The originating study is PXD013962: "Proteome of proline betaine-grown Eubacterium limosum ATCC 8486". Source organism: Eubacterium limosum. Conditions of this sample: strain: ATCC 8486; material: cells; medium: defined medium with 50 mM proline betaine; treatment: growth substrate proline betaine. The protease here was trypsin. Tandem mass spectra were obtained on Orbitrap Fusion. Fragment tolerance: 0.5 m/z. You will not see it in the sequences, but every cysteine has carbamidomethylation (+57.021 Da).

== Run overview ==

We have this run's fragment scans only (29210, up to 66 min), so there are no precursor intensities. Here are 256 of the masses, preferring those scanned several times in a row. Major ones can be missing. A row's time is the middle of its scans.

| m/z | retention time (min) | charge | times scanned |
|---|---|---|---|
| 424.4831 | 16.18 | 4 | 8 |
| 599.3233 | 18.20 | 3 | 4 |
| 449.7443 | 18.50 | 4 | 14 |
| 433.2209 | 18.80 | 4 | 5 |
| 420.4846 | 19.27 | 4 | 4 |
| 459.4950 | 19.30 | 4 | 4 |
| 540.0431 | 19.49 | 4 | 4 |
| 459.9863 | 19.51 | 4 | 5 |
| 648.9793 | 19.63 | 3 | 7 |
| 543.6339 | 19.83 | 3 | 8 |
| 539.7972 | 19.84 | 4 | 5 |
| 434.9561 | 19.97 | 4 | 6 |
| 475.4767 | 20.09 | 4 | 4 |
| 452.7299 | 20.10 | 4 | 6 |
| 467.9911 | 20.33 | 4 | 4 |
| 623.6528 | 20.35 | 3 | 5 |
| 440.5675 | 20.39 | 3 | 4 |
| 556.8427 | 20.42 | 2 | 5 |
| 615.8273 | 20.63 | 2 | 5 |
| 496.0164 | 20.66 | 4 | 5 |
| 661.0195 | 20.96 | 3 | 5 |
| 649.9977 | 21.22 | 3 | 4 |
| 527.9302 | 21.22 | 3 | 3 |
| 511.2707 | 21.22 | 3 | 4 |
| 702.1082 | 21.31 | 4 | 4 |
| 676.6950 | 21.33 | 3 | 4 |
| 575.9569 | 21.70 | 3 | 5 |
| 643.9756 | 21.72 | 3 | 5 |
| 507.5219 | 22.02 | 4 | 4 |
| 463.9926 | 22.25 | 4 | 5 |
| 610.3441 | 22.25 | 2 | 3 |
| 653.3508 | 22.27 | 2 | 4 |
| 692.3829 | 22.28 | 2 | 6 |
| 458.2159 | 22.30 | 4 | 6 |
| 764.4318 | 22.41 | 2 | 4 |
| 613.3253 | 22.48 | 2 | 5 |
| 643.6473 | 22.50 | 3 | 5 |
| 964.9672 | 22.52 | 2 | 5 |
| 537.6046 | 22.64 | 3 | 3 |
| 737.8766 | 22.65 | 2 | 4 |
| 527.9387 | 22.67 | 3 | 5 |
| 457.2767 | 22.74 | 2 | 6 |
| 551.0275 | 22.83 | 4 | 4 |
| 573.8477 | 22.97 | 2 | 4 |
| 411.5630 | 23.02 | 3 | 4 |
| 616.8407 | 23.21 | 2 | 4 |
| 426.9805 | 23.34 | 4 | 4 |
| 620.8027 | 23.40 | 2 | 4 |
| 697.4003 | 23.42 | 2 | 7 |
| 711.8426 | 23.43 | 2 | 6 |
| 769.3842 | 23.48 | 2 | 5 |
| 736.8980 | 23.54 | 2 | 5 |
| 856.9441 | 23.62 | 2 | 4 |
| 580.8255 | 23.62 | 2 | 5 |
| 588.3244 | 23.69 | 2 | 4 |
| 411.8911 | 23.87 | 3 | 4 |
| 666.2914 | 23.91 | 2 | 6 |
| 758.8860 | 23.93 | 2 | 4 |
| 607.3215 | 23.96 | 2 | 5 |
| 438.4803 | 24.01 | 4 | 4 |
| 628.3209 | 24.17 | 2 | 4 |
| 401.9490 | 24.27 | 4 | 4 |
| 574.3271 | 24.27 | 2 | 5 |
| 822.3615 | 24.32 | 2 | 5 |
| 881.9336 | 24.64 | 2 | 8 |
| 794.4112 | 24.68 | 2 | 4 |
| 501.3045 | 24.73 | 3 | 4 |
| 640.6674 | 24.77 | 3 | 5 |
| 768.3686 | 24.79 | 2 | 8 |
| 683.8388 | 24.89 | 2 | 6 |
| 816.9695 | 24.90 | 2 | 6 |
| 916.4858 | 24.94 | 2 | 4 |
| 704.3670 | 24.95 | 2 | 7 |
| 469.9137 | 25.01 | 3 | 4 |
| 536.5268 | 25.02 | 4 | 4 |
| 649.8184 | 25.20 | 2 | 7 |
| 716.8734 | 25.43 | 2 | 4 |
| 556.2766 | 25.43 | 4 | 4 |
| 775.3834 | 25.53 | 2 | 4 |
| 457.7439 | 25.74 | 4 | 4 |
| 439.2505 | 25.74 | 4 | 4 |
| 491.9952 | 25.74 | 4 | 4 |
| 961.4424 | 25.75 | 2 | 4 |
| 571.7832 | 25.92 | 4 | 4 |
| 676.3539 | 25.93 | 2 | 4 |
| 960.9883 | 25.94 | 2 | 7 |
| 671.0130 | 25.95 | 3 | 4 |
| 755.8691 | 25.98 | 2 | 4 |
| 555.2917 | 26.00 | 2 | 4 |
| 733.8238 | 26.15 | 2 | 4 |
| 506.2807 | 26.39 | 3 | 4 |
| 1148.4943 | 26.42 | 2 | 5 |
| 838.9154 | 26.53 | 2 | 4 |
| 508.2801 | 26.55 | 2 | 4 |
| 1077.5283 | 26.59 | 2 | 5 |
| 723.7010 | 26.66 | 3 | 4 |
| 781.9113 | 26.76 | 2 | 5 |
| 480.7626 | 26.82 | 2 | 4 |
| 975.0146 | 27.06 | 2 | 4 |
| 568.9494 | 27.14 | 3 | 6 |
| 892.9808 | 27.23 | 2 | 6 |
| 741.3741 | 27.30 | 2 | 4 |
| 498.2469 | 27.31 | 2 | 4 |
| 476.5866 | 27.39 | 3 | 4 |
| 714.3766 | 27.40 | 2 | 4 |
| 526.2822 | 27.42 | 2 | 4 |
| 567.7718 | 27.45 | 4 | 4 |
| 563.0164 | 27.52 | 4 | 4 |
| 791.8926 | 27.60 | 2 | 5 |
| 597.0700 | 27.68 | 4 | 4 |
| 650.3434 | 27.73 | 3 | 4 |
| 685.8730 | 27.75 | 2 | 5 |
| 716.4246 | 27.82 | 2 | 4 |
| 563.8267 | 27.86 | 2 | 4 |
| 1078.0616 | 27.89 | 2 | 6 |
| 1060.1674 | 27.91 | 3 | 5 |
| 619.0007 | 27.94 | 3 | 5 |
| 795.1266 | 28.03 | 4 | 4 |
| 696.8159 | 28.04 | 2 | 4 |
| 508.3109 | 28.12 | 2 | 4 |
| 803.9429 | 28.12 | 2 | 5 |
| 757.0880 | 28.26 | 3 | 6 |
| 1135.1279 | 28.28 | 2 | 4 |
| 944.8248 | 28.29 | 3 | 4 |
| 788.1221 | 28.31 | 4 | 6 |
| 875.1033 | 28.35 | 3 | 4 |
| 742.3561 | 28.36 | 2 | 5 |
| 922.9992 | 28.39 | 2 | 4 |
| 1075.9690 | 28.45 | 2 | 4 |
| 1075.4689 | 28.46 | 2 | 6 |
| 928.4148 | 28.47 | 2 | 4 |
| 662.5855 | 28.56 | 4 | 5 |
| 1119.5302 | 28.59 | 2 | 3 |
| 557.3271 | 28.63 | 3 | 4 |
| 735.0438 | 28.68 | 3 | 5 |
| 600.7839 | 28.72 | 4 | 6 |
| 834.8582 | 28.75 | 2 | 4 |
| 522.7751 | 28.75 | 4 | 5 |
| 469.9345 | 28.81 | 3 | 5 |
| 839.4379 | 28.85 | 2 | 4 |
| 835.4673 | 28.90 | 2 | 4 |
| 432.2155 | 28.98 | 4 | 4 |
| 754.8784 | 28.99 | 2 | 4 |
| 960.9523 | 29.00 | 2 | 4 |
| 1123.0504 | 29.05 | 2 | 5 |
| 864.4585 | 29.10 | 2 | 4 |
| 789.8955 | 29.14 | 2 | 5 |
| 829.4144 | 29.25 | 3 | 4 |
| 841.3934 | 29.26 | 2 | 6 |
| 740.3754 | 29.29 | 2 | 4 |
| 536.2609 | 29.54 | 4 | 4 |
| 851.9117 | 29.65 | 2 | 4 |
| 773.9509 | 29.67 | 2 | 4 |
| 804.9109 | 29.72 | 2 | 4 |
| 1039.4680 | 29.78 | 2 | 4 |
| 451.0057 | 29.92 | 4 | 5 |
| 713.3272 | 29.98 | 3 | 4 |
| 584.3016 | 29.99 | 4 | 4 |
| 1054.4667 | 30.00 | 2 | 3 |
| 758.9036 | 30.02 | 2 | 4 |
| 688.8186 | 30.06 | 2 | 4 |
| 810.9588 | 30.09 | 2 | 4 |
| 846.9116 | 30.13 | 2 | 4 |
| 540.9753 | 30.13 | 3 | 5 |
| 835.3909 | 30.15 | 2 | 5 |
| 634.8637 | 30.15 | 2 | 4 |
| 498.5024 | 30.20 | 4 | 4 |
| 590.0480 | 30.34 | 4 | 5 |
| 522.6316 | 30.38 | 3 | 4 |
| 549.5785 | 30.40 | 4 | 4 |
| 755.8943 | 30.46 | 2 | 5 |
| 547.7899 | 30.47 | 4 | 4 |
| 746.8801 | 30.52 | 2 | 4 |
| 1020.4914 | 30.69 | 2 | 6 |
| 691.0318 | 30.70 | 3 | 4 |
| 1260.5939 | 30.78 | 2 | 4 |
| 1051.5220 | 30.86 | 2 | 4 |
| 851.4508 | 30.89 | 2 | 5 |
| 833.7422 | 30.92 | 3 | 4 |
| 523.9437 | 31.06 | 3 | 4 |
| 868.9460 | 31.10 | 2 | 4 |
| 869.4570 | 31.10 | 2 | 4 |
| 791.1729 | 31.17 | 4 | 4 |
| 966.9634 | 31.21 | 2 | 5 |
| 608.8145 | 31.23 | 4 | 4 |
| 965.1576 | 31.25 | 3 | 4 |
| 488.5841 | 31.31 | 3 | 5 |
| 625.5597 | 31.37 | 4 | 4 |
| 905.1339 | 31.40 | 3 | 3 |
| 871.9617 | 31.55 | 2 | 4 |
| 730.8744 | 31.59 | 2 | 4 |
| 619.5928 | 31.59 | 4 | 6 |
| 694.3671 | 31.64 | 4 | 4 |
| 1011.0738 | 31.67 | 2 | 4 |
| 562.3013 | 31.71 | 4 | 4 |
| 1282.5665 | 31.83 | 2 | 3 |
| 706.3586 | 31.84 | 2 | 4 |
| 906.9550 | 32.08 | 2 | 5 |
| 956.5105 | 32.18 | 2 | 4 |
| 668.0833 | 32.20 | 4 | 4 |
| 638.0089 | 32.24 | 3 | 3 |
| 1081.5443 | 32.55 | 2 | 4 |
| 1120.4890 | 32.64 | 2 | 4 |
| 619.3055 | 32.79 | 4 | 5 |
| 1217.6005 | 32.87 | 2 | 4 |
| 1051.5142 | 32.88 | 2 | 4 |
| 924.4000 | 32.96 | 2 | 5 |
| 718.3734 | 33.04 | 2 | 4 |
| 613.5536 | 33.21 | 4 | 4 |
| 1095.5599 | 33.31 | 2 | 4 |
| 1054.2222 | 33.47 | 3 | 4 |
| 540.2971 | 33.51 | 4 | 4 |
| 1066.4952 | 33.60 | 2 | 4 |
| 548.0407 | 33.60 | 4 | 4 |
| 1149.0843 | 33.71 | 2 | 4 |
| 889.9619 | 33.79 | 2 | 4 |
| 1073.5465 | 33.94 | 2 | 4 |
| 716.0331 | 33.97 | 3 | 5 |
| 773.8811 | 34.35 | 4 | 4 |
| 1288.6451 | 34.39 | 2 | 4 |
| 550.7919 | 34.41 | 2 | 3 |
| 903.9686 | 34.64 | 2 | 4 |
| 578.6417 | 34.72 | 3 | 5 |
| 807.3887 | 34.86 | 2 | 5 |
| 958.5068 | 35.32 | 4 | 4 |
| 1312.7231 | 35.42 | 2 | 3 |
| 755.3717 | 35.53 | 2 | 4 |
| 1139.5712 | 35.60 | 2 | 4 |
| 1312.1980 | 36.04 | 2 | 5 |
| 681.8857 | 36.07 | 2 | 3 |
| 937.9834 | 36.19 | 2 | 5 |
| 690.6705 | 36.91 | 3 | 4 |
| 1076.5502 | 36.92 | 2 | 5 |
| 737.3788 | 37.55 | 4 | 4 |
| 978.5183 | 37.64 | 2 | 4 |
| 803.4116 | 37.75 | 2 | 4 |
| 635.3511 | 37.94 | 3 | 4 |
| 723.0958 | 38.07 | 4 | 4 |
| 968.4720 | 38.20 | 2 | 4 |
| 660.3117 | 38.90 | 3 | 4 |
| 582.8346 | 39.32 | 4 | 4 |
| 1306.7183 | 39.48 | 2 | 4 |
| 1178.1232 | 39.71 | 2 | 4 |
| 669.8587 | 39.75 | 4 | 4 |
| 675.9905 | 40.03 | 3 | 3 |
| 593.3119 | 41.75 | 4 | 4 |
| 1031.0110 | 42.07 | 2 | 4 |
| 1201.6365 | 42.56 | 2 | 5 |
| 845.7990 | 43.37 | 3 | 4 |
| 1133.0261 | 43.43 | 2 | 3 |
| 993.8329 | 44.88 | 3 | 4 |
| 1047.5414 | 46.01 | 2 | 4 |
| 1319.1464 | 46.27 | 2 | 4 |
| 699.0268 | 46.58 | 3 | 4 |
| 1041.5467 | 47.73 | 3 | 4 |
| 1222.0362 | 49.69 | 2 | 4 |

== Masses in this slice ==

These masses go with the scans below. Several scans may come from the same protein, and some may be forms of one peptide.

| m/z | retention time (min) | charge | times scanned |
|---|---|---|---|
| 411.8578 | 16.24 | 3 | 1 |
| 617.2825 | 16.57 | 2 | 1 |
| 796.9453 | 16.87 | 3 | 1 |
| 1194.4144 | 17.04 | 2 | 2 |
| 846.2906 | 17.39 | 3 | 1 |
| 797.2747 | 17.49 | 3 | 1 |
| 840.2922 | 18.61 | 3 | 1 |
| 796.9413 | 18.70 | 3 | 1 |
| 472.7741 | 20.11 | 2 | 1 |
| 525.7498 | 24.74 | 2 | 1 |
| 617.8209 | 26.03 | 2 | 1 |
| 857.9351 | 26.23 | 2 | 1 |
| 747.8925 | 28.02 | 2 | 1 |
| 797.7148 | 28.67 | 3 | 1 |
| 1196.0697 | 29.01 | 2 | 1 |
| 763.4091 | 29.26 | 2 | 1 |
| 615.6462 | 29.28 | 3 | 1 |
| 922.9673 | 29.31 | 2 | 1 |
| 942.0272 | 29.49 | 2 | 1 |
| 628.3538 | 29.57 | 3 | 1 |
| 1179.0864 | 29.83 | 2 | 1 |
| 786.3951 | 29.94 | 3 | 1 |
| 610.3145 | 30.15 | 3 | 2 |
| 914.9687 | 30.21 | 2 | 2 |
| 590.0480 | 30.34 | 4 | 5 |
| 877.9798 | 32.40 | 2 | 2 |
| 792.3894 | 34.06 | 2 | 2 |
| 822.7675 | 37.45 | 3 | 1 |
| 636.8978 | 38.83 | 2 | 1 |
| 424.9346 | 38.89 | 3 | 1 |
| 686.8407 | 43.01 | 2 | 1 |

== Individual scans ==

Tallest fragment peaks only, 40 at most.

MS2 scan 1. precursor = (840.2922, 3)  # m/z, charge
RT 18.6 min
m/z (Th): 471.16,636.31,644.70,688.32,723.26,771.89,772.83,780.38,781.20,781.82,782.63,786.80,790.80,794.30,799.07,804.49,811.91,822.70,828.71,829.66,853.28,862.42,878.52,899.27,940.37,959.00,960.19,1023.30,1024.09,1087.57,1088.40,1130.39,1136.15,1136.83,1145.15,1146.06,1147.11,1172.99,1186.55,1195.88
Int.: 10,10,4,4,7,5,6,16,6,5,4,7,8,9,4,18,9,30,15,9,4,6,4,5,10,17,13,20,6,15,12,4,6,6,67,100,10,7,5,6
Explained peaks: 636.31 y5, 723.26 y6 +S, 780.38 y7 +G, 940.37 y8 +C, 644.70 y11^2 +CST, 1087.57 y18^2, 1145.15 y19^2 +D, 878.52 b7, 1172.99 b20^2, 1023.30 y17^2 or y9-H2O, 781.20 y7 M+1
Rank 1: MVDEENCTHDCSTCGSDCADR (99%)
Protein: Iron-sulfur cluster carrier protein (B2M23_16630, A0AAC9QWX4)

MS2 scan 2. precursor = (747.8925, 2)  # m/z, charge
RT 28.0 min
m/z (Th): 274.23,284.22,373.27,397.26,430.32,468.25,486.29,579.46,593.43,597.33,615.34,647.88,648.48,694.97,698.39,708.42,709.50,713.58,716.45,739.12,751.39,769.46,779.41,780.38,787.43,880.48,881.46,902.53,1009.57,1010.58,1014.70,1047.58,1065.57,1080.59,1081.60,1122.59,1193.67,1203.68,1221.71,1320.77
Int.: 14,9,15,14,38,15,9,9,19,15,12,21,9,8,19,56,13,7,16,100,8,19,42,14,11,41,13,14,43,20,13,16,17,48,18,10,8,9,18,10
Explained peaks: 373.27 y3 +VVR, 430.32 y4 +G, 593.43 y5 +Y, 708.42 y6 +D, 779.41 y7 +A, 880.48 y8 +T, 1009.57 y9 +E, 1080.59 y10 +A, 647.88 y12^2 +TI, 486.29 b5, 615.34 b6 +E, 716.45 b7 +T, 787.43 b8 +A, 902.53 b9 +D, 1065.57 b10 +Y, 1122.59 b11 +G, 1221.71 b12 +V, 1320.77 b13 +V, 284.22 b3-H2O, 397.26 b4-H2O, 468.25 b5-H2O, 597.33 b6-H2O, 698.39 b7-H2O, 769.46 b8-H2O, 1047.58 b10-H2O, 1203.68 b12-H2O, 274.23 y2 or a3, 739.12 prec-H2O^2, 709.50 y6 M+1, 780.38 y7 M+1, 881.46 y8 M+1, 1010.58 y9 M+1, 1081.60 y10 M+1
Rank 1: SLTIAETADYGVVR (99%)
Protein: Amino acid-binding protein (B2M23_12540, A0AAC9QV75)

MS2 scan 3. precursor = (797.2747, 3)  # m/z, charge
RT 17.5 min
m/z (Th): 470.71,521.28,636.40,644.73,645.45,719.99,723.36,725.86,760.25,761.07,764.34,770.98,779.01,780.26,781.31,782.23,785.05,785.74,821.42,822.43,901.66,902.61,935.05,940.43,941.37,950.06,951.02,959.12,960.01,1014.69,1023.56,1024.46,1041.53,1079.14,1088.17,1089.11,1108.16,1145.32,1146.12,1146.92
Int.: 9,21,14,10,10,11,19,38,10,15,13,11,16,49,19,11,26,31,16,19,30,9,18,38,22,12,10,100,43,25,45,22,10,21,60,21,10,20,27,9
Explained peaks: 521.28 y4, 636.40 y5 +D, 723.36 y6 +S, 780.26 y7 +G, 940.43 y8 +C, 470.71 y8^2, 1041.53 y9 +T, 644.73 y11^2 +CS, 770.98 y13^2 +HD, 901.66 y15^2 +CT, 959.12 y16^2 +N(deam), 1023.56 y17^2 +E, 1088.17 y18^2 +E, 1145.32 y19^2 +D, 935.05 b16^2, 1108.16 b19^2 +CAD, 821.42 y14^2 or a7, 781.31 y7 M+1, 941.37 y8 M+1
Rank 1: VDEEN(deam)CTHDCSTCGSDCADR via the M+1 peak (90%)
Protein: Iron-sulfur cluster carrier protein (B2M23_16630, A0AAC9QWX4)

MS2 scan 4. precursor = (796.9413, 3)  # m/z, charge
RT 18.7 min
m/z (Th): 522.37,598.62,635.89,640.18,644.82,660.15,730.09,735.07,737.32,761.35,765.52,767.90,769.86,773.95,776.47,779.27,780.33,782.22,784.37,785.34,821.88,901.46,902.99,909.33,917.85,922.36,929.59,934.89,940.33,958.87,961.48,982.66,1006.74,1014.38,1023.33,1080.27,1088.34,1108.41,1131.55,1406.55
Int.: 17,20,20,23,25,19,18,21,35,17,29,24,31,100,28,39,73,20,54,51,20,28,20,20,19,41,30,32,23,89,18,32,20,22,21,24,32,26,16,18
Compared with scan 1, this peptide measures about 130.05 Da lighter. Shared peaks include that scan's y7, y8 and y11^2.
Explained peaks: 780.33 y7, 940.33 y8 +C, 644.82 y11^2 +CST, 901.46 y15^2, 958.87 y16^2 +N(deam), 1088.34 y18^2 +EE, 934.89 b16^2, 730.09 b6-H2O, 1023.33 y17^2 or y9-H2O
Rank 1: VDEEN(deam)CTHDCSTCGSDCADR (85%)
Protein: Iron-sulfur cluster carrier protein (B2M23_16630, A0AAC9QWX4)

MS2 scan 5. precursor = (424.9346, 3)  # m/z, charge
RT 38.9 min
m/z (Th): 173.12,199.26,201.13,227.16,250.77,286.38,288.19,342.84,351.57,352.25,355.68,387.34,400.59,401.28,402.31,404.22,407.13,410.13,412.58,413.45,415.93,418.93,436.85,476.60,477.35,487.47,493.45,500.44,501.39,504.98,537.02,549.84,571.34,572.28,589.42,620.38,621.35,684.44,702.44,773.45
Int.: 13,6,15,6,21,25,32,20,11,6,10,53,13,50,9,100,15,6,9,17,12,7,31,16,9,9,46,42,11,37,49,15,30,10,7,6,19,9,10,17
Explained peaks: 288.19 y2 +LR, 500.44 y4 +VL, 250.77 y4^2, 571.34 y5 +A, 684.44 y6 +L, 487.47 y9^2 +TST, 537.02 y10^2 +V, 201.13 b2 +SL, 589.42 b6, 702.44 b7 +L, 351.57 b7^2, 773.45 b8 +A, 387.34 b8^2, 493.45 b10^2 +VL, 549.84 b11^2 +L, 173.12 a2, 286.38 y5^2 or b6-H2O^2, 342.84 y6^2 or b7-H2O^2, 401.28 y3 or b4, 436.85 y8^2 or b9^2, 418.93 prec-H2O^3, 501.39 y4 M+1, 572.28 y5 M+1
Rank 1: SLVTSTLAVLLR (99%)
Protein: Iron-sulfur cluster carrier protein (B2M23_16630, A0AAC9QWX4)

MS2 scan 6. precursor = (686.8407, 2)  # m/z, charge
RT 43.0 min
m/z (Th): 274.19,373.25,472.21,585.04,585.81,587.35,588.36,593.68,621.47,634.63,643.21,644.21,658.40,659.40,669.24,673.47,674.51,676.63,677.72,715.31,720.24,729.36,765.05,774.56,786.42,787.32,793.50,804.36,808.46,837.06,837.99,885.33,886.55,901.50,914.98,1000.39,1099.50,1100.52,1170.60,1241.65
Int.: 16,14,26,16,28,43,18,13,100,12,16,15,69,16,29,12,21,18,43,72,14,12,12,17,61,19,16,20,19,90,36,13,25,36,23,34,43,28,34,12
Explained peaks: 274.19 y3 +AAL, 373.25 y4 +V, 587.35 y6 +DV, 658.40 y7 +A, 729.36 y8 +A, 786.42 y9 +G, 901.50 y10 +D, 472.21 b4, 715.31 b7 +DGA, 1000.39 b10 +ADV, 1099.50 b11 +V, 1170.60 b12 +A, 1241.65 b13 +A, 677.72 prec-H2O^2, 588.36 y6 M+1, 659.40 y7 M+1, 787.32 y9 M+1, 1100.52 b11 M+1
Rank 1: GDWLDGAADVVAAL (99%)
Protein: Iron-sulfur cluster carrier protein (B2M23_16630, A0AAC9QWX4)

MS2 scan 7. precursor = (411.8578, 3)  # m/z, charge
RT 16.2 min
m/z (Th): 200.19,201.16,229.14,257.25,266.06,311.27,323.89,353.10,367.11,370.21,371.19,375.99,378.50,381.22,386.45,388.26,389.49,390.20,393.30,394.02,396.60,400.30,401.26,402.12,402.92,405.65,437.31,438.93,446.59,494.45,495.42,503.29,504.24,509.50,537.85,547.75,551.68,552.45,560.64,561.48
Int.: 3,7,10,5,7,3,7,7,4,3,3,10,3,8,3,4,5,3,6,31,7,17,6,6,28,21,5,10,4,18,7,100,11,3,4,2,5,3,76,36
Explained peaks: 381.22 y6^2, 438.93 y7^2 +D, 503.29 y8^2 +E, 560.64 y9^2 +D, 229.14 b2 +ID, 494.45 y8-H2O^2, 201.16 a2
Rank 1: IDEDDDEKVR (99%)
Protein: Amino acid-binding protein (B2M23_12540, A0AAC9QV75)

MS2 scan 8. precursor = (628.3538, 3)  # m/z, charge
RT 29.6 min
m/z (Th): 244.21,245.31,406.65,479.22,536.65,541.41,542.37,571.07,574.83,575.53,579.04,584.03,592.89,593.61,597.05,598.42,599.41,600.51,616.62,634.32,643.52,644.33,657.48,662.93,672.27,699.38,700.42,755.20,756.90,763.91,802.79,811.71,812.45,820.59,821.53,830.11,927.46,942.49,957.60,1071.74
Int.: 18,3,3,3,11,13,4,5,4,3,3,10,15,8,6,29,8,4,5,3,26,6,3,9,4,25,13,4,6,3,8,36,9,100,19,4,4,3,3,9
Explained peaks: 244.21 y2 +PK, 541.41 y5 +PSI, 598.42 y6 +G, 699.38 y7 +T, 812.45 y8 +I, 927.46 y9 +D, 657.48 b7, 1071.74 b11, 536.65 b11^2, 592.89 b12^2 +I, 643.52 b13^2 +T, 763.91 b16^2 +GPS, 820.59 b17^2 +I, 584.03 b12-H2O^2, 662.93 b14-H2O^2, 811.71 b17-H2O^2, 542.37 y5 M+1, 599.41 y6 M+1, 700.42 y7 M+1
Rank 1: KGLSTGILDADITGPSIPK (90%)
Protein: Iron-sulfur cluster carrier protein (B2M23_16630, A0AAC9QWX4)

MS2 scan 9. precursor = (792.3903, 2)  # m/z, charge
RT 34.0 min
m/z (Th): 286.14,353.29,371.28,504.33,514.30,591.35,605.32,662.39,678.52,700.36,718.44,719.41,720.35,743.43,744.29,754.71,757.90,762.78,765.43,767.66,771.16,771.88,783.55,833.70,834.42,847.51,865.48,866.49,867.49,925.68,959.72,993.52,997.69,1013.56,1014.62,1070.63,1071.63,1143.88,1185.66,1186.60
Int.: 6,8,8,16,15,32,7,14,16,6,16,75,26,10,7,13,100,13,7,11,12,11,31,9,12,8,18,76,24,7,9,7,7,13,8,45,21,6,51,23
Explained peaks: 504.33 y4, 591.35 y5 +S, 662.39 y6 +A, 719.41 y7 +G, 866.49 y8 +F, 1013.56 y9 +F, 1070.63 y10 +G, 1185.66 y11 +D, 678.52 y13^2 +GI, 514.30 b5, 718.44 b7 +GF, 865.48 b8 +F, 993.52 b10 +GA, 700.36 b7-H2O, 847.51 b8-H2O, 371.28 a4, 783.55 prec-H2O^2, 720.35 y7 M+1, 867.49 y8 M+1, 1014.62 y9 M+1, 1071.63 y10 M+1, 1186.60 y11 M+1
Rank 1: IDGIDGFFGASSIER (99%)
Protein: Phosphoenolpyruvate hydrolase family protein (B2M23_05605, A0AAC9QSX3)

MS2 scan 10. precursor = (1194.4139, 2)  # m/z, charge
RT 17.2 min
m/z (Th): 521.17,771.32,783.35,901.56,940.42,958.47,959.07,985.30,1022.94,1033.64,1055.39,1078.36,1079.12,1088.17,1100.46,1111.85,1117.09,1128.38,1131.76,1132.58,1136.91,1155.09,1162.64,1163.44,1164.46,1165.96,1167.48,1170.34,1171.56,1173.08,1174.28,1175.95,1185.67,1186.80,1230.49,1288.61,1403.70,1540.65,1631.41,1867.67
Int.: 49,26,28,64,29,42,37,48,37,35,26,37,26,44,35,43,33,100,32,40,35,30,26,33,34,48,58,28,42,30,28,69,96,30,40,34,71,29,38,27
Against scan 4, the neutral mass is about 0.99 Da lighter. The peaks in common include that scan's y8, y15^2 and y16^2.
Explained peaks: 521.17 y4, 940.42 y8, 1128.38 y10 +ST, 1288.61 y11 +C, 1403.70 y12 +D, 1540.65 y13 +H, 901.56 y15^2 +CT, 958.47 y16^2 +N, 1022.94 y17^2 +E, 985.30 b8, 1100.46 b9 +D, 1867.67 b16, 1185.67 prec-H2O^2
Rank 1: VDEENCTHDCSTCGSDCADR (90%)
Protein: Iron-sulfur cluster carrier protein (B2M23_16630, A0AAC9QWX4)

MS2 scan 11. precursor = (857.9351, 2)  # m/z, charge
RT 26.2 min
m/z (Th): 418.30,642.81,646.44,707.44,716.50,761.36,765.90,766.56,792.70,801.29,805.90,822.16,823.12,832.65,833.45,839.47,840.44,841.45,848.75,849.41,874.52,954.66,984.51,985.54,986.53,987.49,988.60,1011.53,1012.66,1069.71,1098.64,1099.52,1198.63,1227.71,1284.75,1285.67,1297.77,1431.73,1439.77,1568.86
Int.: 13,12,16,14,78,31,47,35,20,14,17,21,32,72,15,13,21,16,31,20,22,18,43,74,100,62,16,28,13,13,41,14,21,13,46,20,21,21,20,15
Explained peaks: 418.30 y4, 646.44 y6 +EV, 761.36 y7 +D, 874.52 y8 +I, 1011.53 y9 +H, 1098.64 y10 +S, 1227.71 y11 +E, 1284.75 y12 +G, 642.81 y12^2, 1431.73 y13 +F, 716.50 y13^2, 765.90 y14^2 +V, 954.66 b9, 1069.71 b10 +D, 1198.63 b11 +E, 1297.77 b12 +V, 1439.77 b14 +AA, 1568.86 b15 +E, 707.44 y13-H2O^2, 848.75 prec-H2O^2, 1012.66 y9 M+1, 1099.52 y10 M+1, 1285.67 y12 M+1
Rank 1: IAVFGESHIDEVAAEK (99%)
Protein: Iron-sulfur cluster carrier protein (B2M23_16630, A0AAC9QWX4)

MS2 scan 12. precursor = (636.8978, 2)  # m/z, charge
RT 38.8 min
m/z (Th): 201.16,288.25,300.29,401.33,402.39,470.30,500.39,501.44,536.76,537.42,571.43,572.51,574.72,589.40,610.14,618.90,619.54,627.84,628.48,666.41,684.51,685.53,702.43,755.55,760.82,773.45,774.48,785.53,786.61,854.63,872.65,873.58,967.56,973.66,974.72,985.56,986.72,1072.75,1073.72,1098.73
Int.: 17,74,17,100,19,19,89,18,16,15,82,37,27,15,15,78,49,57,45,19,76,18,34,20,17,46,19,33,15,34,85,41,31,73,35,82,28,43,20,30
Same neutral mass as scan 5, in a different charge state and at about the same time. Recurring here: scan 5's b6, b7, b8, y2, y4, y5, y6 and y10^2.
Explained peaks: 288.25 y2 +LR, 401.33 y3 +L, 500.39 y4 +V, 571.43 y5 +A, 684.51 y6 +L, 785.53 y7 +T, 872.65 y8 +S, 973.66 y9 +T, 1072.75 y10 +V, 536.76 y10^2, 201.16 b2 +SL, 300.29 b3 +V, 589.40 b6 +TST, 702.43 b7 +L, 773.45 b8 +A, 985.56 b10 +VL, 1098.73 b11 +L, 470.30 b5-H2O, 755.55 b8-H2O, 627.84 prec-H2O^2, 402.39 y3 M+1, 501.44 y4 M+1, 572.51 y5 M+1, 685.53 y6 M+1, 774.48 b8 M+1, 786.61 y7 M+1, 873.58 y8 M+1, 974.72 y9 M+1, 986.72 b10 M+1, 1073.72 y10 M+1
Rank 1: SLVTSTLAVLLR (99%)
Protein: Iron-sulfur cluster carrier protein (B2M23_16630, A0AAC9QWX4)

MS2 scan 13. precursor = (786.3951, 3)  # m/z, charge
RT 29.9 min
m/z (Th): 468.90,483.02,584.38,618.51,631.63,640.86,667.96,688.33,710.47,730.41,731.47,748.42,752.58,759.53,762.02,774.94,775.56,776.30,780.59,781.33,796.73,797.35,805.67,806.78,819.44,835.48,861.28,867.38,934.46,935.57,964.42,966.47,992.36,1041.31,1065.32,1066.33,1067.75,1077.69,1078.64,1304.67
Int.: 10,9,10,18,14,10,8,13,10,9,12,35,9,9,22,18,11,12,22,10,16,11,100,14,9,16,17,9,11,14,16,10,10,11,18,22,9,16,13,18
Explained peaks: 835.48 y7, 964.42 y8 +E, 1077.69 y9 +L, 1304.67 y11 +NL, 1065.32 y18^2, 584.38 b10^2, 640.86 b11^2 +L, 762.02 b13^2 +LE, 730.41 b6-H2O or y6-H2O, 748.42 y6 or b6, 805.67 y14^2 or b14^2, 780.59 prec-H2O^3, 1078.64 y9 M+1
Rank 1: EVFDKEPHANLLESDELLMK (99%)
Protein: Amino acid-binding protein (B2M23_12540, A0AAC9QV75)

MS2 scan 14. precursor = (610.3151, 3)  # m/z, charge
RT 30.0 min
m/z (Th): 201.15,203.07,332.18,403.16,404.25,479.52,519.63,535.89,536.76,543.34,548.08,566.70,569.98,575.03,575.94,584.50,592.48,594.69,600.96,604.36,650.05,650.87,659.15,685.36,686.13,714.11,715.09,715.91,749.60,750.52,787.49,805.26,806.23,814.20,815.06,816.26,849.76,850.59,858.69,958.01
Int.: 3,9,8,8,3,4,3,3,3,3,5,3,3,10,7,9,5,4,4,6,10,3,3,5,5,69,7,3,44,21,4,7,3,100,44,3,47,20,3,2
Explained peaks: 787.49 y7, 479.52 y9^2 +VA, 535.89 y10^2 +L, 592.48 y11^2 +I, 650.05 y12^2 +D, 685.36 y13^2 +A, 714.11 y14^2 +G, 749.60 y15^2 +A, 814.20 y16^2 +E, 849.76 y17^2 +A, 203.07 b2 +MA, 403.16 b4 +EA
Rank 1: MAEAGADILVAHMGLTTK (99%)
Protein: Phosphoenolpyruvate hydrolase family protein (B2M23_05605, A0AAC9QSX3)

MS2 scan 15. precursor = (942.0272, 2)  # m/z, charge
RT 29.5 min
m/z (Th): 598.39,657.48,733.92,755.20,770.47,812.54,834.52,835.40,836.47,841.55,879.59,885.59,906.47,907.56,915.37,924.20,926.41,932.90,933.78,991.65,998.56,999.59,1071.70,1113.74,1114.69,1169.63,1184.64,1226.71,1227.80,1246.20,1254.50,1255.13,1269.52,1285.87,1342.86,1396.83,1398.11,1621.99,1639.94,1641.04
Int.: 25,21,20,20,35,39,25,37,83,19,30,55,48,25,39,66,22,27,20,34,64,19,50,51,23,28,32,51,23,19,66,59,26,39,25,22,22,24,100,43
Same neutral mass as scan 8, in a different charge state and at about the same time. Recurring here: scan 8's b7, b11, y6 and y8.
Explained peaks: 598.39 y6, 812.54 y8 +IT, 998.56 y10 +AD, 1113.74 y11 +D, 1226.71 y12 +L, 1396.83 y14 +GI, 657.48 b7, 770.47 b8 +L, 885.59 b9 +D, 1071.70 b11 +AD, 1184.64 b12 +I, 1285.87 b13 +T, 1342.86 b14 +G, 1639.94 b17 +PSI, 1621.99 b17-H2O, 932.90 prec-H2O^2, 999.59 y10 M+1, 1114.69 y11 M+1, 1227.80 y12 M+1, 1641.04 b17 M+1
Rank 1: KGLSTGILDADITGPSIPK (99%)
Protein: Iron-sulfur cluster carrier protein (B2M23_16630, A0AAC9QWX4)

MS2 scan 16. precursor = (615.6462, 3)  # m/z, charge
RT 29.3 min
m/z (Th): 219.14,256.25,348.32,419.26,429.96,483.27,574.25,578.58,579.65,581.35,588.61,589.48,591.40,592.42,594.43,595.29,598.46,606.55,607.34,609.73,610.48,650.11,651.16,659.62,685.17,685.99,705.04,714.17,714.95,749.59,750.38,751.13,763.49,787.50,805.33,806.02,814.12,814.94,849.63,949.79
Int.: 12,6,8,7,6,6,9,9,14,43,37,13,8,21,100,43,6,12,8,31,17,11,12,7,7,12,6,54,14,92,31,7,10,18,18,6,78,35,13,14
Relative to scan 14, this peptide measures about 15.99 Da heavier. Shared peaks include scan 14's y7, y11^2, y12^2, y14^2, y15^2, y16^2 and y17^2. Moved by the same mass: scan 14's b2 to 219.14, b4 to 419.26.
Explained peaks: 787.50 y7, 429.96 y8^2 +A, 592.42 y11^2 +ILV, 650.11 y12^2 +D, 714.17 y14^2 +GA, 749.59 y15^2 +A, 814.12 y16^2 +E, 849.63 y17^2 +A, 219.14 b2 +M(ox)A, 348.32 b3 +E, 419.26 b4 +A, 598.46 b12^2, 705.04 y14-H2O^2, 609.73 prec-H2O^3
Rank 1: M(ox)AEAGADILVAHMGLTTK (99%)
Protein: Phosphoenolpyruvate hydrolase family protein (B2M23_05605, A0AAC9QSX3)

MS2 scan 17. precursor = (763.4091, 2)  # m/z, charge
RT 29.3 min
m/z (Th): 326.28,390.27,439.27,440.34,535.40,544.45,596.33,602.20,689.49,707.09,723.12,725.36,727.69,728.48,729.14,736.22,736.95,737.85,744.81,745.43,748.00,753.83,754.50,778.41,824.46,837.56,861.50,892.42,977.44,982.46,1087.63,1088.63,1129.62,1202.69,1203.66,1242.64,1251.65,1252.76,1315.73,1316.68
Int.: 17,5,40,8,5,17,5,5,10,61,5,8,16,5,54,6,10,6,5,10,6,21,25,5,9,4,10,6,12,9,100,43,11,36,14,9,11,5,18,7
Explained peaks: 390.27 y4, 689.49 y7 +SLV, 861.50 y9 +TA, 1087.63 y11 +PE, 544.45 y11^2, 1202.69 y12 +D, 1315.73 y13 +I, 707.09 y14^2 +P, 439.27 b4, 837.56 b8, 1251.65 b12, 535.40 y11-H2O^2, 754.50 prec-H2O^2, 440.34 b4 M+1, 1088.63 y11 M+1, 1203.66 y12 M+1, 1252.76 b12 M+1, 1316.68 y13 M+1
Rank 1: LPIDPETASLVDAGK (99%)
Protein: Iron-sulfur cluster carrier protein (B2M23_16630, A0AAC9QWX4)

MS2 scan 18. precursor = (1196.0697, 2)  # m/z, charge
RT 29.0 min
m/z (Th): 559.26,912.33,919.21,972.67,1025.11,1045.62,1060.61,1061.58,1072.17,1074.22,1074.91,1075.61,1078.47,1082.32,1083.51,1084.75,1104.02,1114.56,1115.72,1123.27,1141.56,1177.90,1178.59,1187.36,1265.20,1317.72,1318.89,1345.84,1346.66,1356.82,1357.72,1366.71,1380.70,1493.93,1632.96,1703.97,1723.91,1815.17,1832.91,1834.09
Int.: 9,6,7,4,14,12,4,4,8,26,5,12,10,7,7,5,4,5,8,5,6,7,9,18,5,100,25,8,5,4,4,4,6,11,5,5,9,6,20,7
Explained peaks: 559.26 y5, 1380.70 y13, 1493.93 y14 +I, 1723.91 y16 +MV, 919.21 y17^2 +I, 1025.11 y19^2 +PD, 1082.32 y20^2 +N, 1632.96 b15, 1703.97 b16 +A, 1832.91 b17 +E, 1187.36 prec-H2O^2, 1834.09 b17 M+1
Rank 1: EVNPDIMVICHGGPIAEPEDAK (99%)
Protein: Phosphoenolpyruvate hydrolase family protein (B2M23_05605, A0AAC9QSX3)

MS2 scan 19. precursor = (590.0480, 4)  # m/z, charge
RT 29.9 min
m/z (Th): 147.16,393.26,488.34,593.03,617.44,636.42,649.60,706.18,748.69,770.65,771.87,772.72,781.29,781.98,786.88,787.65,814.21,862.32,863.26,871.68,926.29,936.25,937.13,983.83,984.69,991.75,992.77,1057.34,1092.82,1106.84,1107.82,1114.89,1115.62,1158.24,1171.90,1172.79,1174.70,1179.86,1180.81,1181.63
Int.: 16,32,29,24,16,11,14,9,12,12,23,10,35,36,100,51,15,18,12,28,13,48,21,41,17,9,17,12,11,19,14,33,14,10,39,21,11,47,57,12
Explained peaks: 147.16 y1 +K, 991.75 y17^2, 1114.89 y19^2 +VF, 983.83 b17^2
Rank 1: EVFDKEPHANLLESDELLMK (90%)
Protein: Amino acid-binding protein (B2M23_12540, A0AAC9QV75)

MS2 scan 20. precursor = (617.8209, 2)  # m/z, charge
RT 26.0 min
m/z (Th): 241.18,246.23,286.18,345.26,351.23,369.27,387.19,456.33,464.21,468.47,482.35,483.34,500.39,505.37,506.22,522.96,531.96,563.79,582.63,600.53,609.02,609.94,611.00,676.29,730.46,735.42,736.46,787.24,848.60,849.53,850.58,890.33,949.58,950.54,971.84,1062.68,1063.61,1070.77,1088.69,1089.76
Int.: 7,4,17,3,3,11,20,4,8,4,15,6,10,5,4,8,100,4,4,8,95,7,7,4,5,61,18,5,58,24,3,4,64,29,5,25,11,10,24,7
Explained peaks: 246.23 y2 +VK, 345.26 y3 +V, 505.37 y4 +C, 735.42 y6 +DD, 848.60 y7 +L, 949.58 y8 +T, 1062.68 y9 +L, 531.96 y9^2, 286.18 b3 +TAL, 387.19 b4 +T, 500.39 b5 +L, 730.46 b7 +DD, 890.33 b8 +C, 1088.69 b10 +VV, 369.27 b4-H2O, 482.35 b5-H2O, 1070.77 b10-H2O, 609.02 prec-H2O^2, 483.34 b5-H2O M+1, 736.46 y6 M+1, 849.53 y7 M+1, 950.54 y8 M+1, 1063.61 y9 M+1, 1089.76 b10 M+1
Rank 1: TALTLDDCVVK (99%)
Protein: Phosphoenolpyruvate hydrolase family protein (B2M23_05605, A0AAC9QSX3)

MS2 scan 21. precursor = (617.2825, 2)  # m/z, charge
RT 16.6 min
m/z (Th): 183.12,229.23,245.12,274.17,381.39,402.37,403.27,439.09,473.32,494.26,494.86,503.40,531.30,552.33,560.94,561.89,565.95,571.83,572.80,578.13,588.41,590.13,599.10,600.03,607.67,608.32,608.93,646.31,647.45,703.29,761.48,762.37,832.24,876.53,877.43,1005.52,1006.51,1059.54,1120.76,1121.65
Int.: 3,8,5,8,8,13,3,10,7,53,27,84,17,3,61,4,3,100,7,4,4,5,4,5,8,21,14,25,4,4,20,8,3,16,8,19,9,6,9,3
The same neutral mass as scan 7, at another charge and at about the same time. Shared peaks include scan 7's b2, y6^2, y7^2, y8^2 and y9^2.
Explained peaks: 274.17 y2 +VR, 402.37 y3 +K, 531.30 y4 +E, 646.31 y5 +D, 761.48 y6 +D, 381.39 y6^2, 876.53 y7 +D, 439.09 y7^2, 1005.52 y8 +E, 503.40 y8^2, 1120.76 y9 +D, 560.94 y9^2, 229.23 b2 +ID, 473.32 b4 +ED, 588.41 b5 +D, 703.29 b6 +D, 832.24 b7 +E, 1059.54 b9 +KV, 494.26 y8-H2O^2, 608.32 prec-H2O^2, 403.27 y3 M+1, 647.45 y5 M+1, 762.37 y6 M+1, 877.43 y7 M+1, 1006.51 y8 M+1, 1121.65 y9 M+1
Rank 1: IDEDDDEKVR (99%)
Protein: Amino acid-binding protein (B2M23_12540, A0AAC9QV75)

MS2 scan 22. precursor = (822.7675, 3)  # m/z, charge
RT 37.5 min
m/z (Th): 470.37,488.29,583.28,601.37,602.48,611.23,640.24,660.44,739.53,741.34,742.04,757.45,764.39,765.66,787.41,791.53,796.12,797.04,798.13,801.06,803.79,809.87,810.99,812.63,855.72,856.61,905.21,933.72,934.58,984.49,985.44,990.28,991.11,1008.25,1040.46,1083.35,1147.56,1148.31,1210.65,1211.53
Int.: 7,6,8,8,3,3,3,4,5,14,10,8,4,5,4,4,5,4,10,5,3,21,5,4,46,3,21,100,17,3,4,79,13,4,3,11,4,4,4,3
Explained peaks: 741.34 y13^2, 798.13 y14^2 +L, 855.72 y15^2 +D, 905.21 y16^2 +V, 933.72 y17^2 +G, 990.28 y18^2 +L, 1083.35 y20^2 +SV, 1147.56 y21^2 +E, 488.29 b5, 601.37 b6 +L, 757.45 b8 +GV, 985.44 b10 +DL, 583.28 b6-H2O, 739.53 b8-H2O, 602.48 b6 M+1
Rank 1: TAESVLGVDLPDEQIAGFINHIK (90%)
Protein: Nif11 domain-containing protein (B2M23_19605, A0AAC9QWZ7)

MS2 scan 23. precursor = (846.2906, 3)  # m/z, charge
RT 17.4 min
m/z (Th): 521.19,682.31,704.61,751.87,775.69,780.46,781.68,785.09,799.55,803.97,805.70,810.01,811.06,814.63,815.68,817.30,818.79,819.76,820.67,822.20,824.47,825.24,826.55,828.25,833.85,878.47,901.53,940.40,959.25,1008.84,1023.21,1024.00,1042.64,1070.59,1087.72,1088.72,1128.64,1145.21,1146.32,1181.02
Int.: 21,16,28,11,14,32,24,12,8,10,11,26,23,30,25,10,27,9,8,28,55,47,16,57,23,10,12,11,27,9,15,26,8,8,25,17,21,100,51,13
Explained peaks: 521.19 y4, 780.46 y7 +GSD, 940.40 y8 +C, 1128.64 y10 +ST, 901.53 y15^2, 1023.21 y17^2 +EN, 1087.72 y18^2 +E, 1145.21 y19^2 +D, 704.61 b11^2, 878.47 b14^2 +STC, 1181.02 b20^2
Rank 1: M(ox)VDEENCTHDCSTCGSDCADR via the M+2 peak (55%) / M(ox)VDEEN(deam)CTHDCSTCGSDCADR via the M+1 peak (30%)
A deamidated peptide is hard to tell from a heavier isotope of the unmodified one.
Protein: Iron-sulfur cluster carrier protein (B2M23_16630, A0AAC9QWX4)

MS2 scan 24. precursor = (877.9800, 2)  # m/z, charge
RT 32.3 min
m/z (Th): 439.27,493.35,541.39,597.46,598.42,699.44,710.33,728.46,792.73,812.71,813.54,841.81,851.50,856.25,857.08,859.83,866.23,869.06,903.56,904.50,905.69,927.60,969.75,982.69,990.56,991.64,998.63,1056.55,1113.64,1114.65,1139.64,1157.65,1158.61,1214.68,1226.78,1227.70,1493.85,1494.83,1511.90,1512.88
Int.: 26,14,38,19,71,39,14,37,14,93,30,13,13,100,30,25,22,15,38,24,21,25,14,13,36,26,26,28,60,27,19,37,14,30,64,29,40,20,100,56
Relative to scan 8, the neutral mass is about 128.09 Da lighter. Recurring here: that scan's y5, y6, y7, y8 and y9.
Explained peaks: 541.39 y5, 598.42 y6 +G, 699.44 y7 +T, 812.71 y8 +I, 927.60 y9 +D, 998.63 y10 +A, 1113.64 y11 +D, 1226.78 y12 +L, 1056.55 b11, 1157.65 b12 +T, 1214.68 b13 +G, 1511.90 b16 +PSI, 1139.64 b12-H2O, 1493.85 b16-H2O, 869.06 prec-H2O^2, 813.54 y8 M+1, 1114.65 y11 M+1, 1158.61 b12 M+1, 1227.70 y12 M+1, 1494.83 b16-H2O M+1, 1512.88 b16 M+1
Rank 1: GLSTGILDADITGPSIPK (99%)
Protein: Iron-sulfur cluster carrier protein (B2M23_16630, A0AAC9QWX4)

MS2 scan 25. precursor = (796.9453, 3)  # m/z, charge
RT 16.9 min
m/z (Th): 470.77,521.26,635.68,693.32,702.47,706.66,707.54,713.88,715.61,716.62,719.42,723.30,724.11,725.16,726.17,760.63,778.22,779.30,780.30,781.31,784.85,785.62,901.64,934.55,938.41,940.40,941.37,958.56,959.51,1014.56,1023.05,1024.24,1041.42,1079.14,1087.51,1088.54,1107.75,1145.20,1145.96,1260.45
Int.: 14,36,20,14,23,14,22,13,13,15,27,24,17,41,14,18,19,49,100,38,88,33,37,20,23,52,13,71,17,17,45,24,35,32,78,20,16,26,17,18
Explained peaks: 521.26 y4, 723.30 y6 +SD, 780.30 y7 +G, 940.40 y8 +C, 470.77 y8^2, 1041.42 y9 +T, 702.47 y12^2 +DCS, 901.64 y15^2 +CTH, 958.56 y16^2 +N, 1023.05 y17^2 +E, 1087.51 y18^2 +E, 1145.20 y19^2 +D, 1260.45 b10, 725.16 b12^2 +ST, 934.55 b16^2, 1107.75 b19^2 +CAD, 693.32 y12-H2O^2, 781.31 y7 M+1, 941.37 y8 M+1
Rank 1: VDEENCTHDCSTCGSDCADR via the M+1 peak (98%)
Protein: Iron-sulfur cluster carrier protein (B2M23_16630, A0AAC9QWX4)

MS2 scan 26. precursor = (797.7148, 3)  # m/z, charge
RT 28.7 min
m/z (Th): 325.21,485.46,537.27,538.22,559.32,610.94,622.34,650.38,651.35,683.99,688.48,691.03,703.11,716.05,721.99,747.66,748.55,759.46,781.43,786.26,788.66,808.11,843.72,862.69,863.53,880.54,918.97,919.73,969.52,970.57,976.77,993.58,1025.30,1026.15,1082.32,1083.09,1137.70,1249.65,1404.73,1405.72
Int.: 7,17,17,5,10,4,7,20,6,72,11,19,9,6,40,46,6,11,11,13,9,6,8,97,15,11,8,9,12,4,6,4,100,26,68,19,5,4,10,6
Same neutral mass as scan 18, at another charge and at about the same time. Shared peaks include that scan's y5, y17^2, y19^2 and y20^2.
Explained peaks: 559.32 y5, 688.48 y6 +E, 759.46 y7 +A, 969.52 y9 +PI, 485.46 y9^2, 610.94 y12^2 +HGG, 691.03 y13^2 +C, 747.66 y14^2 +I, 862.69 y16^2 +MV, 918.97 y17^2 +I, 976.77 y18^2 +D, 1025.30 y19^2 +P, 1082.32 y20^2 +N, 721.99 y20^3, 325.21 b3-H2O, 537.27 b5-H2O, 650.38 b6-H2O, 781.43 b7-H2O, 880.54 b8-H2O, 993.58 b9-H2O, 1404.73 b13-H2O, 703.11 b13-H2O^2, 808.11 b15-H2O^2, 843.72 b16-H2O^2, 970.57 y9 M+1, 1405.72 b13-H2O M+1
Rank 1: EVNPDIMVICHGGPIAEPEDAK (99%)
Protein: Phosphoenolpyruvate hydrolase family protein (B2M23_05605, A0AAC9QSX3)

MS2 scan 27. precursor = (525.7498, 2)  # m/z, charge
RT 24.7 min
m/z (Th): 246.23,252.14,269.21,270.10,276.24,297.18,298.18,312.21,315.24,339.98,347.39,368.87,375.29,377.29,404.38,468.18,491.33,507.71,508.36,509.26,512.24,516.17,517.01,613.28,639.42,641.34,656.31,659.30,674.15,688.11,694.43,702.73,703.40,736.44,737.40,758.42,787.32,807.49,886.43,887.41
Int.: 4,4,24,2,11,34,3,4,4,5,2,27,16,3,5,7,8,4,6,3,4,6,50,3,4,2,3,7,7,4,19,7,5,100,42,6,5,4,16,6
Explained peaks: 246.23 y2 +VK, 377.29 y3 +M, 639.42 y5 +DF, 736.44 y6 +P, 368.87 y6^2, 807.49 y7 +A, 404.38 y7^2, 315.24 b4, 674.15 b7 +PDF, 297.18 b4-H2O, 656.31 b7-H2O, 787.32 b8-H2O, 886.43 b9-H2O, 517.01 prec-H2O^2, 737.40 y6 M+1, 887.41 b9-H2O M+1
Rank 1: EGGAPDFMVK (99%)
Protein: Iron-sulfur cluster carrier protein (B2M23_16630, A0AAC9QWX4)

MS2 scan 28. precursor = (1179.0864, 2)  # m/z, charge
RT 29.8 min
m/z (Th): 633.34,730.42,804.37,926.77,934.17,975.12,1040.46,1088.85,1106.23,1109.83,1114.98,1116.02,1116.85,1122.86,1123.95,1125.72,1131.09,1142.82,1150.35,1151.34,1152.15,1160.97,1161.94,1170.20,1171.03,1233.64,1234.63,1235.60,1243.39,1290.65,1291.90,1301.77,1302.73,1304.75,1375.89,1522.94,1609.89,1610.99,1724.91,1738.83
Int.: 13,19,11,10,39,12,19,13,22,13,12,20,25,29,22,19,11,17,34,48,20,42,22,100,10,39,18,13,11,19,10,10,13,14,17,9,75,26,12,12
Explained peaks: 633.34 y5, 1304.75 y11, 1609.89 y14 +PHA, 1738.83 y15 +E, 934.17 y16^2 +K, 1522.94 b13, 1724.91 b15 +SD, 730.42 b6-H2O or y6-H2O, 1375.89 y12 or b12-H2O, 1170.20 prec-H2O^2, 1610.99 y14 M+1
Rank 1: EVFDKEPHANLLESDELLMK (99%)
Protein: Amino acid-binding protein (B2M23_12540, A0AAC9QV75)

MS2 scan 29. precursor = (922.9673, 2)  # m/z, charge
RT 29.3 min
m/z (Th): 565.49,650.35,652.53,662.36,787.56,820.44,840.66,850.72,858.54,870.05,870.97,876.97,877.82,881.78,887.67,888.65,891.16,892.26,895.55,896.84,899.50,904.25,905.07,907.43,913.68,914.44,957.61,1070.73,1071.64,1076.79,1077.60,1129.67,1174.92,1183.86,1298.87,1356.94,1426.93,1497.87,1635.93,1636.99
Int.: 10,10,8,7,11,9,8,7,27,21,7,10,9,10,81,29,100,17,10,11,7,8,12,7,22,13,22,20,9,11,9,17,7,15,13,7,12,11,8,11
Explained peaks: 787.56 y7, 858.54 y8 +A, 957.61 y9 +V, 1070.73 y10 +L, 1183.86 y11 +I, 1298.87 y12 +D, 1426.93 y14 +GA, 1497.87 y15 +A, 662.36 b7, 650.35 y6 or y12^2, 1071.64 y10 M+1
Rank 1: M(ox)AEAGADILVAHMGLTTK (99%)
Protein: Phosphoenolpyruvate hydrolase family protein (B2M23_05605, A0AAC9QSX3)

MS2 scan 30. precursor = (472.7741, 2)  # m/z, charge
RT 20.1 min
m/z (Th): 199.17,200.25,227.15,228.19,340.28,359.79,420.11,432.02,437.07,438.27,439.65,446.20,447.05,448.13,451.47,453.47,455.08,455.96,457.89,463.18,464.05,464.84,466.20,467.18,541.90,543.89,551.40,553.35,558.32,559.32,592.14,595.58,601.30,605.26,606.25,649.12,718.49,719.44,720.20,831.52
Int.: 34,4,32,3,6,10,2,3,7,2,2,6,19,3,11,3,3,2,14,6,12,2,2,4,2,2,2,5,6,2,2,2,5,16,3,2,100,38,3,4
Explained peaks: 605.26 y5, 718.49 y6 +L, 359.79 y6^2, 831.52 y7 +I, 227.15 b2 +LI, 340.28 b3 +L, 199.17 a2, 464.05 prec-H2O^2, 606.25 y5 M+1, 719.44 y6 M+1
Rank 1: LILQNTDK (90%)
Protein: Amino acid-binding protein (B2M23_12540, A0AAC9QV75)

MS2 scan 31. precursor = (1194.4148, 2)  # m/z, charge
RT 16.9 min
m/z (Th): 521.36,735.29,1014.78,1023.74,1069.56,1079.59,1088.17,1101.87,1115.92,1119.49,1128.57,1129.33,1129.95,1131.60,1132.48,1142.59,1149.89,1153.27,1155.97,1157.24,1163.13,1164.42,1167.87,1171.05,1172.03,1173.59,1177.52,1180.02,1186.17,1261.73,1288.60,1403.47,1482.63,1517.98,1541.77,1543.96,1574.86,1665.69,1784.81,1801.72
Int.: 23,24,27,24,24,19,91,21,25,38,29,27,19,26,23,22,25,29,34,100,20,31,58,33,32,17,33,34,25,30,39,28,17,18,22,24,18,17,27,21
The same precursor as scan 10 and at about the same time. The peaks in common include that scan's y4, y10, y11 and y12.
Explained peaks: 521.36 y4, 1128.57 y10, 1288.60 y11 +C, 1403.47 y12 +D, 1801.72 y15 +CTH, 1665.69 b14, 1784.81 y15-NH3
Rank 1: VDEENCTHDCSTCGSDCADR (90%)
Protein: Iron-sulfur cluster carrier protein (B2M23_16630, A0AAC9QWX4)

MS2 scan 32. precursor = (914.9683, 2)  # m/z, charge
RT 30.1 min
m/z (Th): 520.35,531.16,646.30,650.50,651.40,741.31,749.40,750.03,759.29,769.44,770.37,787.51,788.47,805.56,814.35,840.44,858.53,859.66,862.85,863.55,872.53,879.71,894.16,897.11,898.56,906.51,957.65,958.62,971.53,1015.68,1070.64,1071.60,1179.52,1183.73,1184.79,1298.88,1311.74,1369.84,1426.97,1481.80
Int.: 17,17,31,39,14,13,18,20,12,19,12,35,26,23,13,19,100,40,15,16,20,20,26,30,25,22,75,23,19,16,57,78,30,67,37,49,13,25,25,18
The same neutral mass as scan 14, in a different charge state and at about the same time. Recurring here: that scan's y7, y15^2 and y16^2.
Explained peaks: 650.50 y6, 787.51 y7 +H, 858.53 y8 +A, 957.65 y9 +V, 1070.64 y10 +L, 1183.73 y11 +I, 1298.88 y12 +D, 1369.84 y13 +A, 1426.97 y14 +G, 749.40 y15^2 +A, 814.35 y16^2 +E, 646.30 b7, 759.29 b8 +I, 872.53 b9 +L, 971.53 b10 +V, 1179.52 b12 +AH, 769.44 y7-H2O, 741.31 b8-H2O, 840.44 y8-H2O or y17-H2O^2, 651.40 y6 M+1, 770.37 y7-H2O M+1, 859.66 y8 M+1, 958.62 y9 M+1, 1184.79 y11 M+1
Rank 1: MAEAGADILVAHMGLTTK (99%)
Protein: Phosphoenolpyruvate hydrolase family protein (B2M23_05605, A0AAC9QSX3)

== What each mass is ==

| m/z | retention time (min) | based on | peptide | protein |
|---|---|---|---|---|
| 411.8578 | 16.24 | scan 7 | IDEDDDEKVR | Amino acid-binding protein (A0AAC9QV75) |
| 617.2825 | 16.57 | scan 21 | IDEDDDEKVR | Amino acid-binding protein (A0AAC9QV75) |
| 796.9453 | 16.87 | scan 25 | VDEENCTHDCSTCGSDCADR via the M+1 peak | Iron-sulfur cluster carrier protein (A0AAC9QWX4) |
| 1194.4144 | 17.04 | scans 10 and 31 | VDEENCTHDCSTCGSDCADR | Iron-sulfur cluster carrier protein (A0AAC9QWX4) |
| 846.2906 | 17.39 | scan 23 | M(ox)VDEENCTHDCSTCGSDCADR via the M+2 peak (uncertain) | Iron-sulfur cluster carrier protein (A0AAC9QWX4) |
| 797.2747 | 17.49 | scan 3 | VDEEN(deam)CTHDCSTCGSDCADR via the M+1 peak | Iron-sulfur cluster carrier protein (A0AAC9QWX4) |
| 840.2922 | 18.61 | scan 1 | MVDEENCTHDCSTCGSDCADR | Iron-sulfur cluster carrier protein (A0AAC9QWX4) |
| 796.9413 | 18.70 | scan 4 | VDEEN(deam)CTHDCSTCGSDCADR | Iron-sulfur cluster carrier protein (A0AAC9QWX4) |
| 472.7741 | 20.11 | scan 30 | LILQNTDK | Amino acid-binding protein (A0AAC9QV75) |
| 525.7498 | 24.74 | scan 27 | EGGAPDFMVK | Iron-sulfur cluster carrier protein (A0AAC9QWX4) |
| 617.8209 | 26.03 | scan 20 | TALTLDDCVVK | Phosphoenolpyruvate hydrolase family protein (A0AAC9QSX3) |
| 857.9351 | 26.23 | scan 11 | IAVFGESHIDEVAAEK | Iron-sulfur cluster carrier protein (A0AAC9QWX4) |
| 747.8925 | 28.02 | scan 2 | SLTIAETADYGVVR | Amino acid-binding protein (A0AAC9QV75) |
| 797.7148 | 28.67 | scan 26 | EVNPDIMVICHGGPIAEPEDAK | Phosphoenolpyruvate hydrolase family protein (A0AAC9QSX3) |
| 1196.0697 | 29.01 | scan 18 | EVNPDIMVICHGGPIAEPEDAK | Phosphoenolpyruvate hydrolase family protein (A0AAC9QSX3) |
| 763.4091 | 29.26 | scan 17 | LPIDPETASLVDAGK | Iron-sulfur cluster carrier protein (A0AAC9QWX4) |
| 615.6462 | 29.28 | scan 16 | M(ox)AEAGADILVAHMGLTTK | Phosphoenolpyruvate hydrolase family protein (A0AAC9QSX3) |
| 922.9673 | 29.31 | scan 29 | M(ox)AEAGADILVAHMGLTTK | Phosphoenolpyruvate hydrolase family protein (A0AAC9QSX3) |
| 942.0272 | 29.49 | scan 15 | KGLSTGILDADITGPSIPK | Iron-sulfur cluster carrier protein (A0AAC9QWX4) |
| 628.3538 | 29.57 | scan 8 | KGLSTGILDADITGPSIPK | Iron-sulfur cluster carrier protein (A0AAC9QWX4) |
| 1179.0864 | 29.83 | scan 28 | EVFDKEPHANLLESDELLMK | Amino acid-binding protein (A0AAC9QV75) |
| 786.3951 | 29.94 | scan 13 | EVFDKEPHANLLESDELLMK | Amino acid-binding protein (A0AAC9QV75) |
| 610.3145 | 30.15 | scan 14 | MAEAGADILVAHMGLTTK | Phosphoenolpyruvate hydrolase family protein (A0AAC9QSX3) |
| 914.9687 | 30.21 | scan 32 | MAEAGADILVAHMGLTTK | Phosphoenolpyruvate hydrolase family protein (A0AAC9QSX3) |
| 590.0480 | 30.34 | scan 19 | EVFDKEPHANLLESDELLMK | Amino acid-binding protein (A0AAC9QV75) |
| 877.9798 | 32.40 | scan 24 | GLSTGILDADITGPSIPK | Iron-sulfur cluster carrier protein (A0AAC9QWX4) |
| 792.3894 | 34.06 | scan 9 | IDGIDGFFGASSIER | Phosphoenolpyruvate hydrolase family protein (A0AAC9QSX3) |
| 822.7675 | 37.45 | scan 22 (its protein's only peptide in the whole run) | TAESVLGVDLPDEQIAGFINHIK | Nif11 domain-containing protein (A0AAC9QWZ7) (rests on one peptide) |
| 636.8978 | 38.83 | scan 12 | SLVTSTLAVLLR | Iron-sulfur cluster carrier protein (A0AAC9QWX4) |
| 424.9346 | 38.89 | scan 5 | SLVTSTLAVLLR | Iron-sulfur cluster carrier protein (A0AAC9QWX4) |
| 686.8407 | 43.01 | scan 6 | GDWLDGAADVVAAL | Iron-sulfur cluster carrier protein (A0AAC9QWX4) |

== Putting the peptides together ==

- Scans 1, 3, 4, 5, 6, 8, 10, 11, 12, 15, 17, 23, 24, 25, 27 and 31: 9 peptides of Iron-sulfur cluster carrier protein (B2M23_16630, A0AAC9QWX4). These scans cover residues 1-31, 54-65, 67-85, 222-237, 245-259 and 265-278 of its 278 residues.
- Scans 2, 7, 13, 19, 21, 28 and 30: 4 peptides of Amino acid-binding protein (B2M23_12540, A0AAC9QV75). These scans cover residues 32-53 and 116-145 of its 145 residues.
- Scans 9, 14, 16, 18, 20, 26, 29 and 32: 4 peptides of Phosphoenolpyruvate hydrolase family protein (B2M23_05605, A0AAC9QSX3). These scans cover residues 172-189, 196-206, 216-237 and 243-257 of its 276 residues.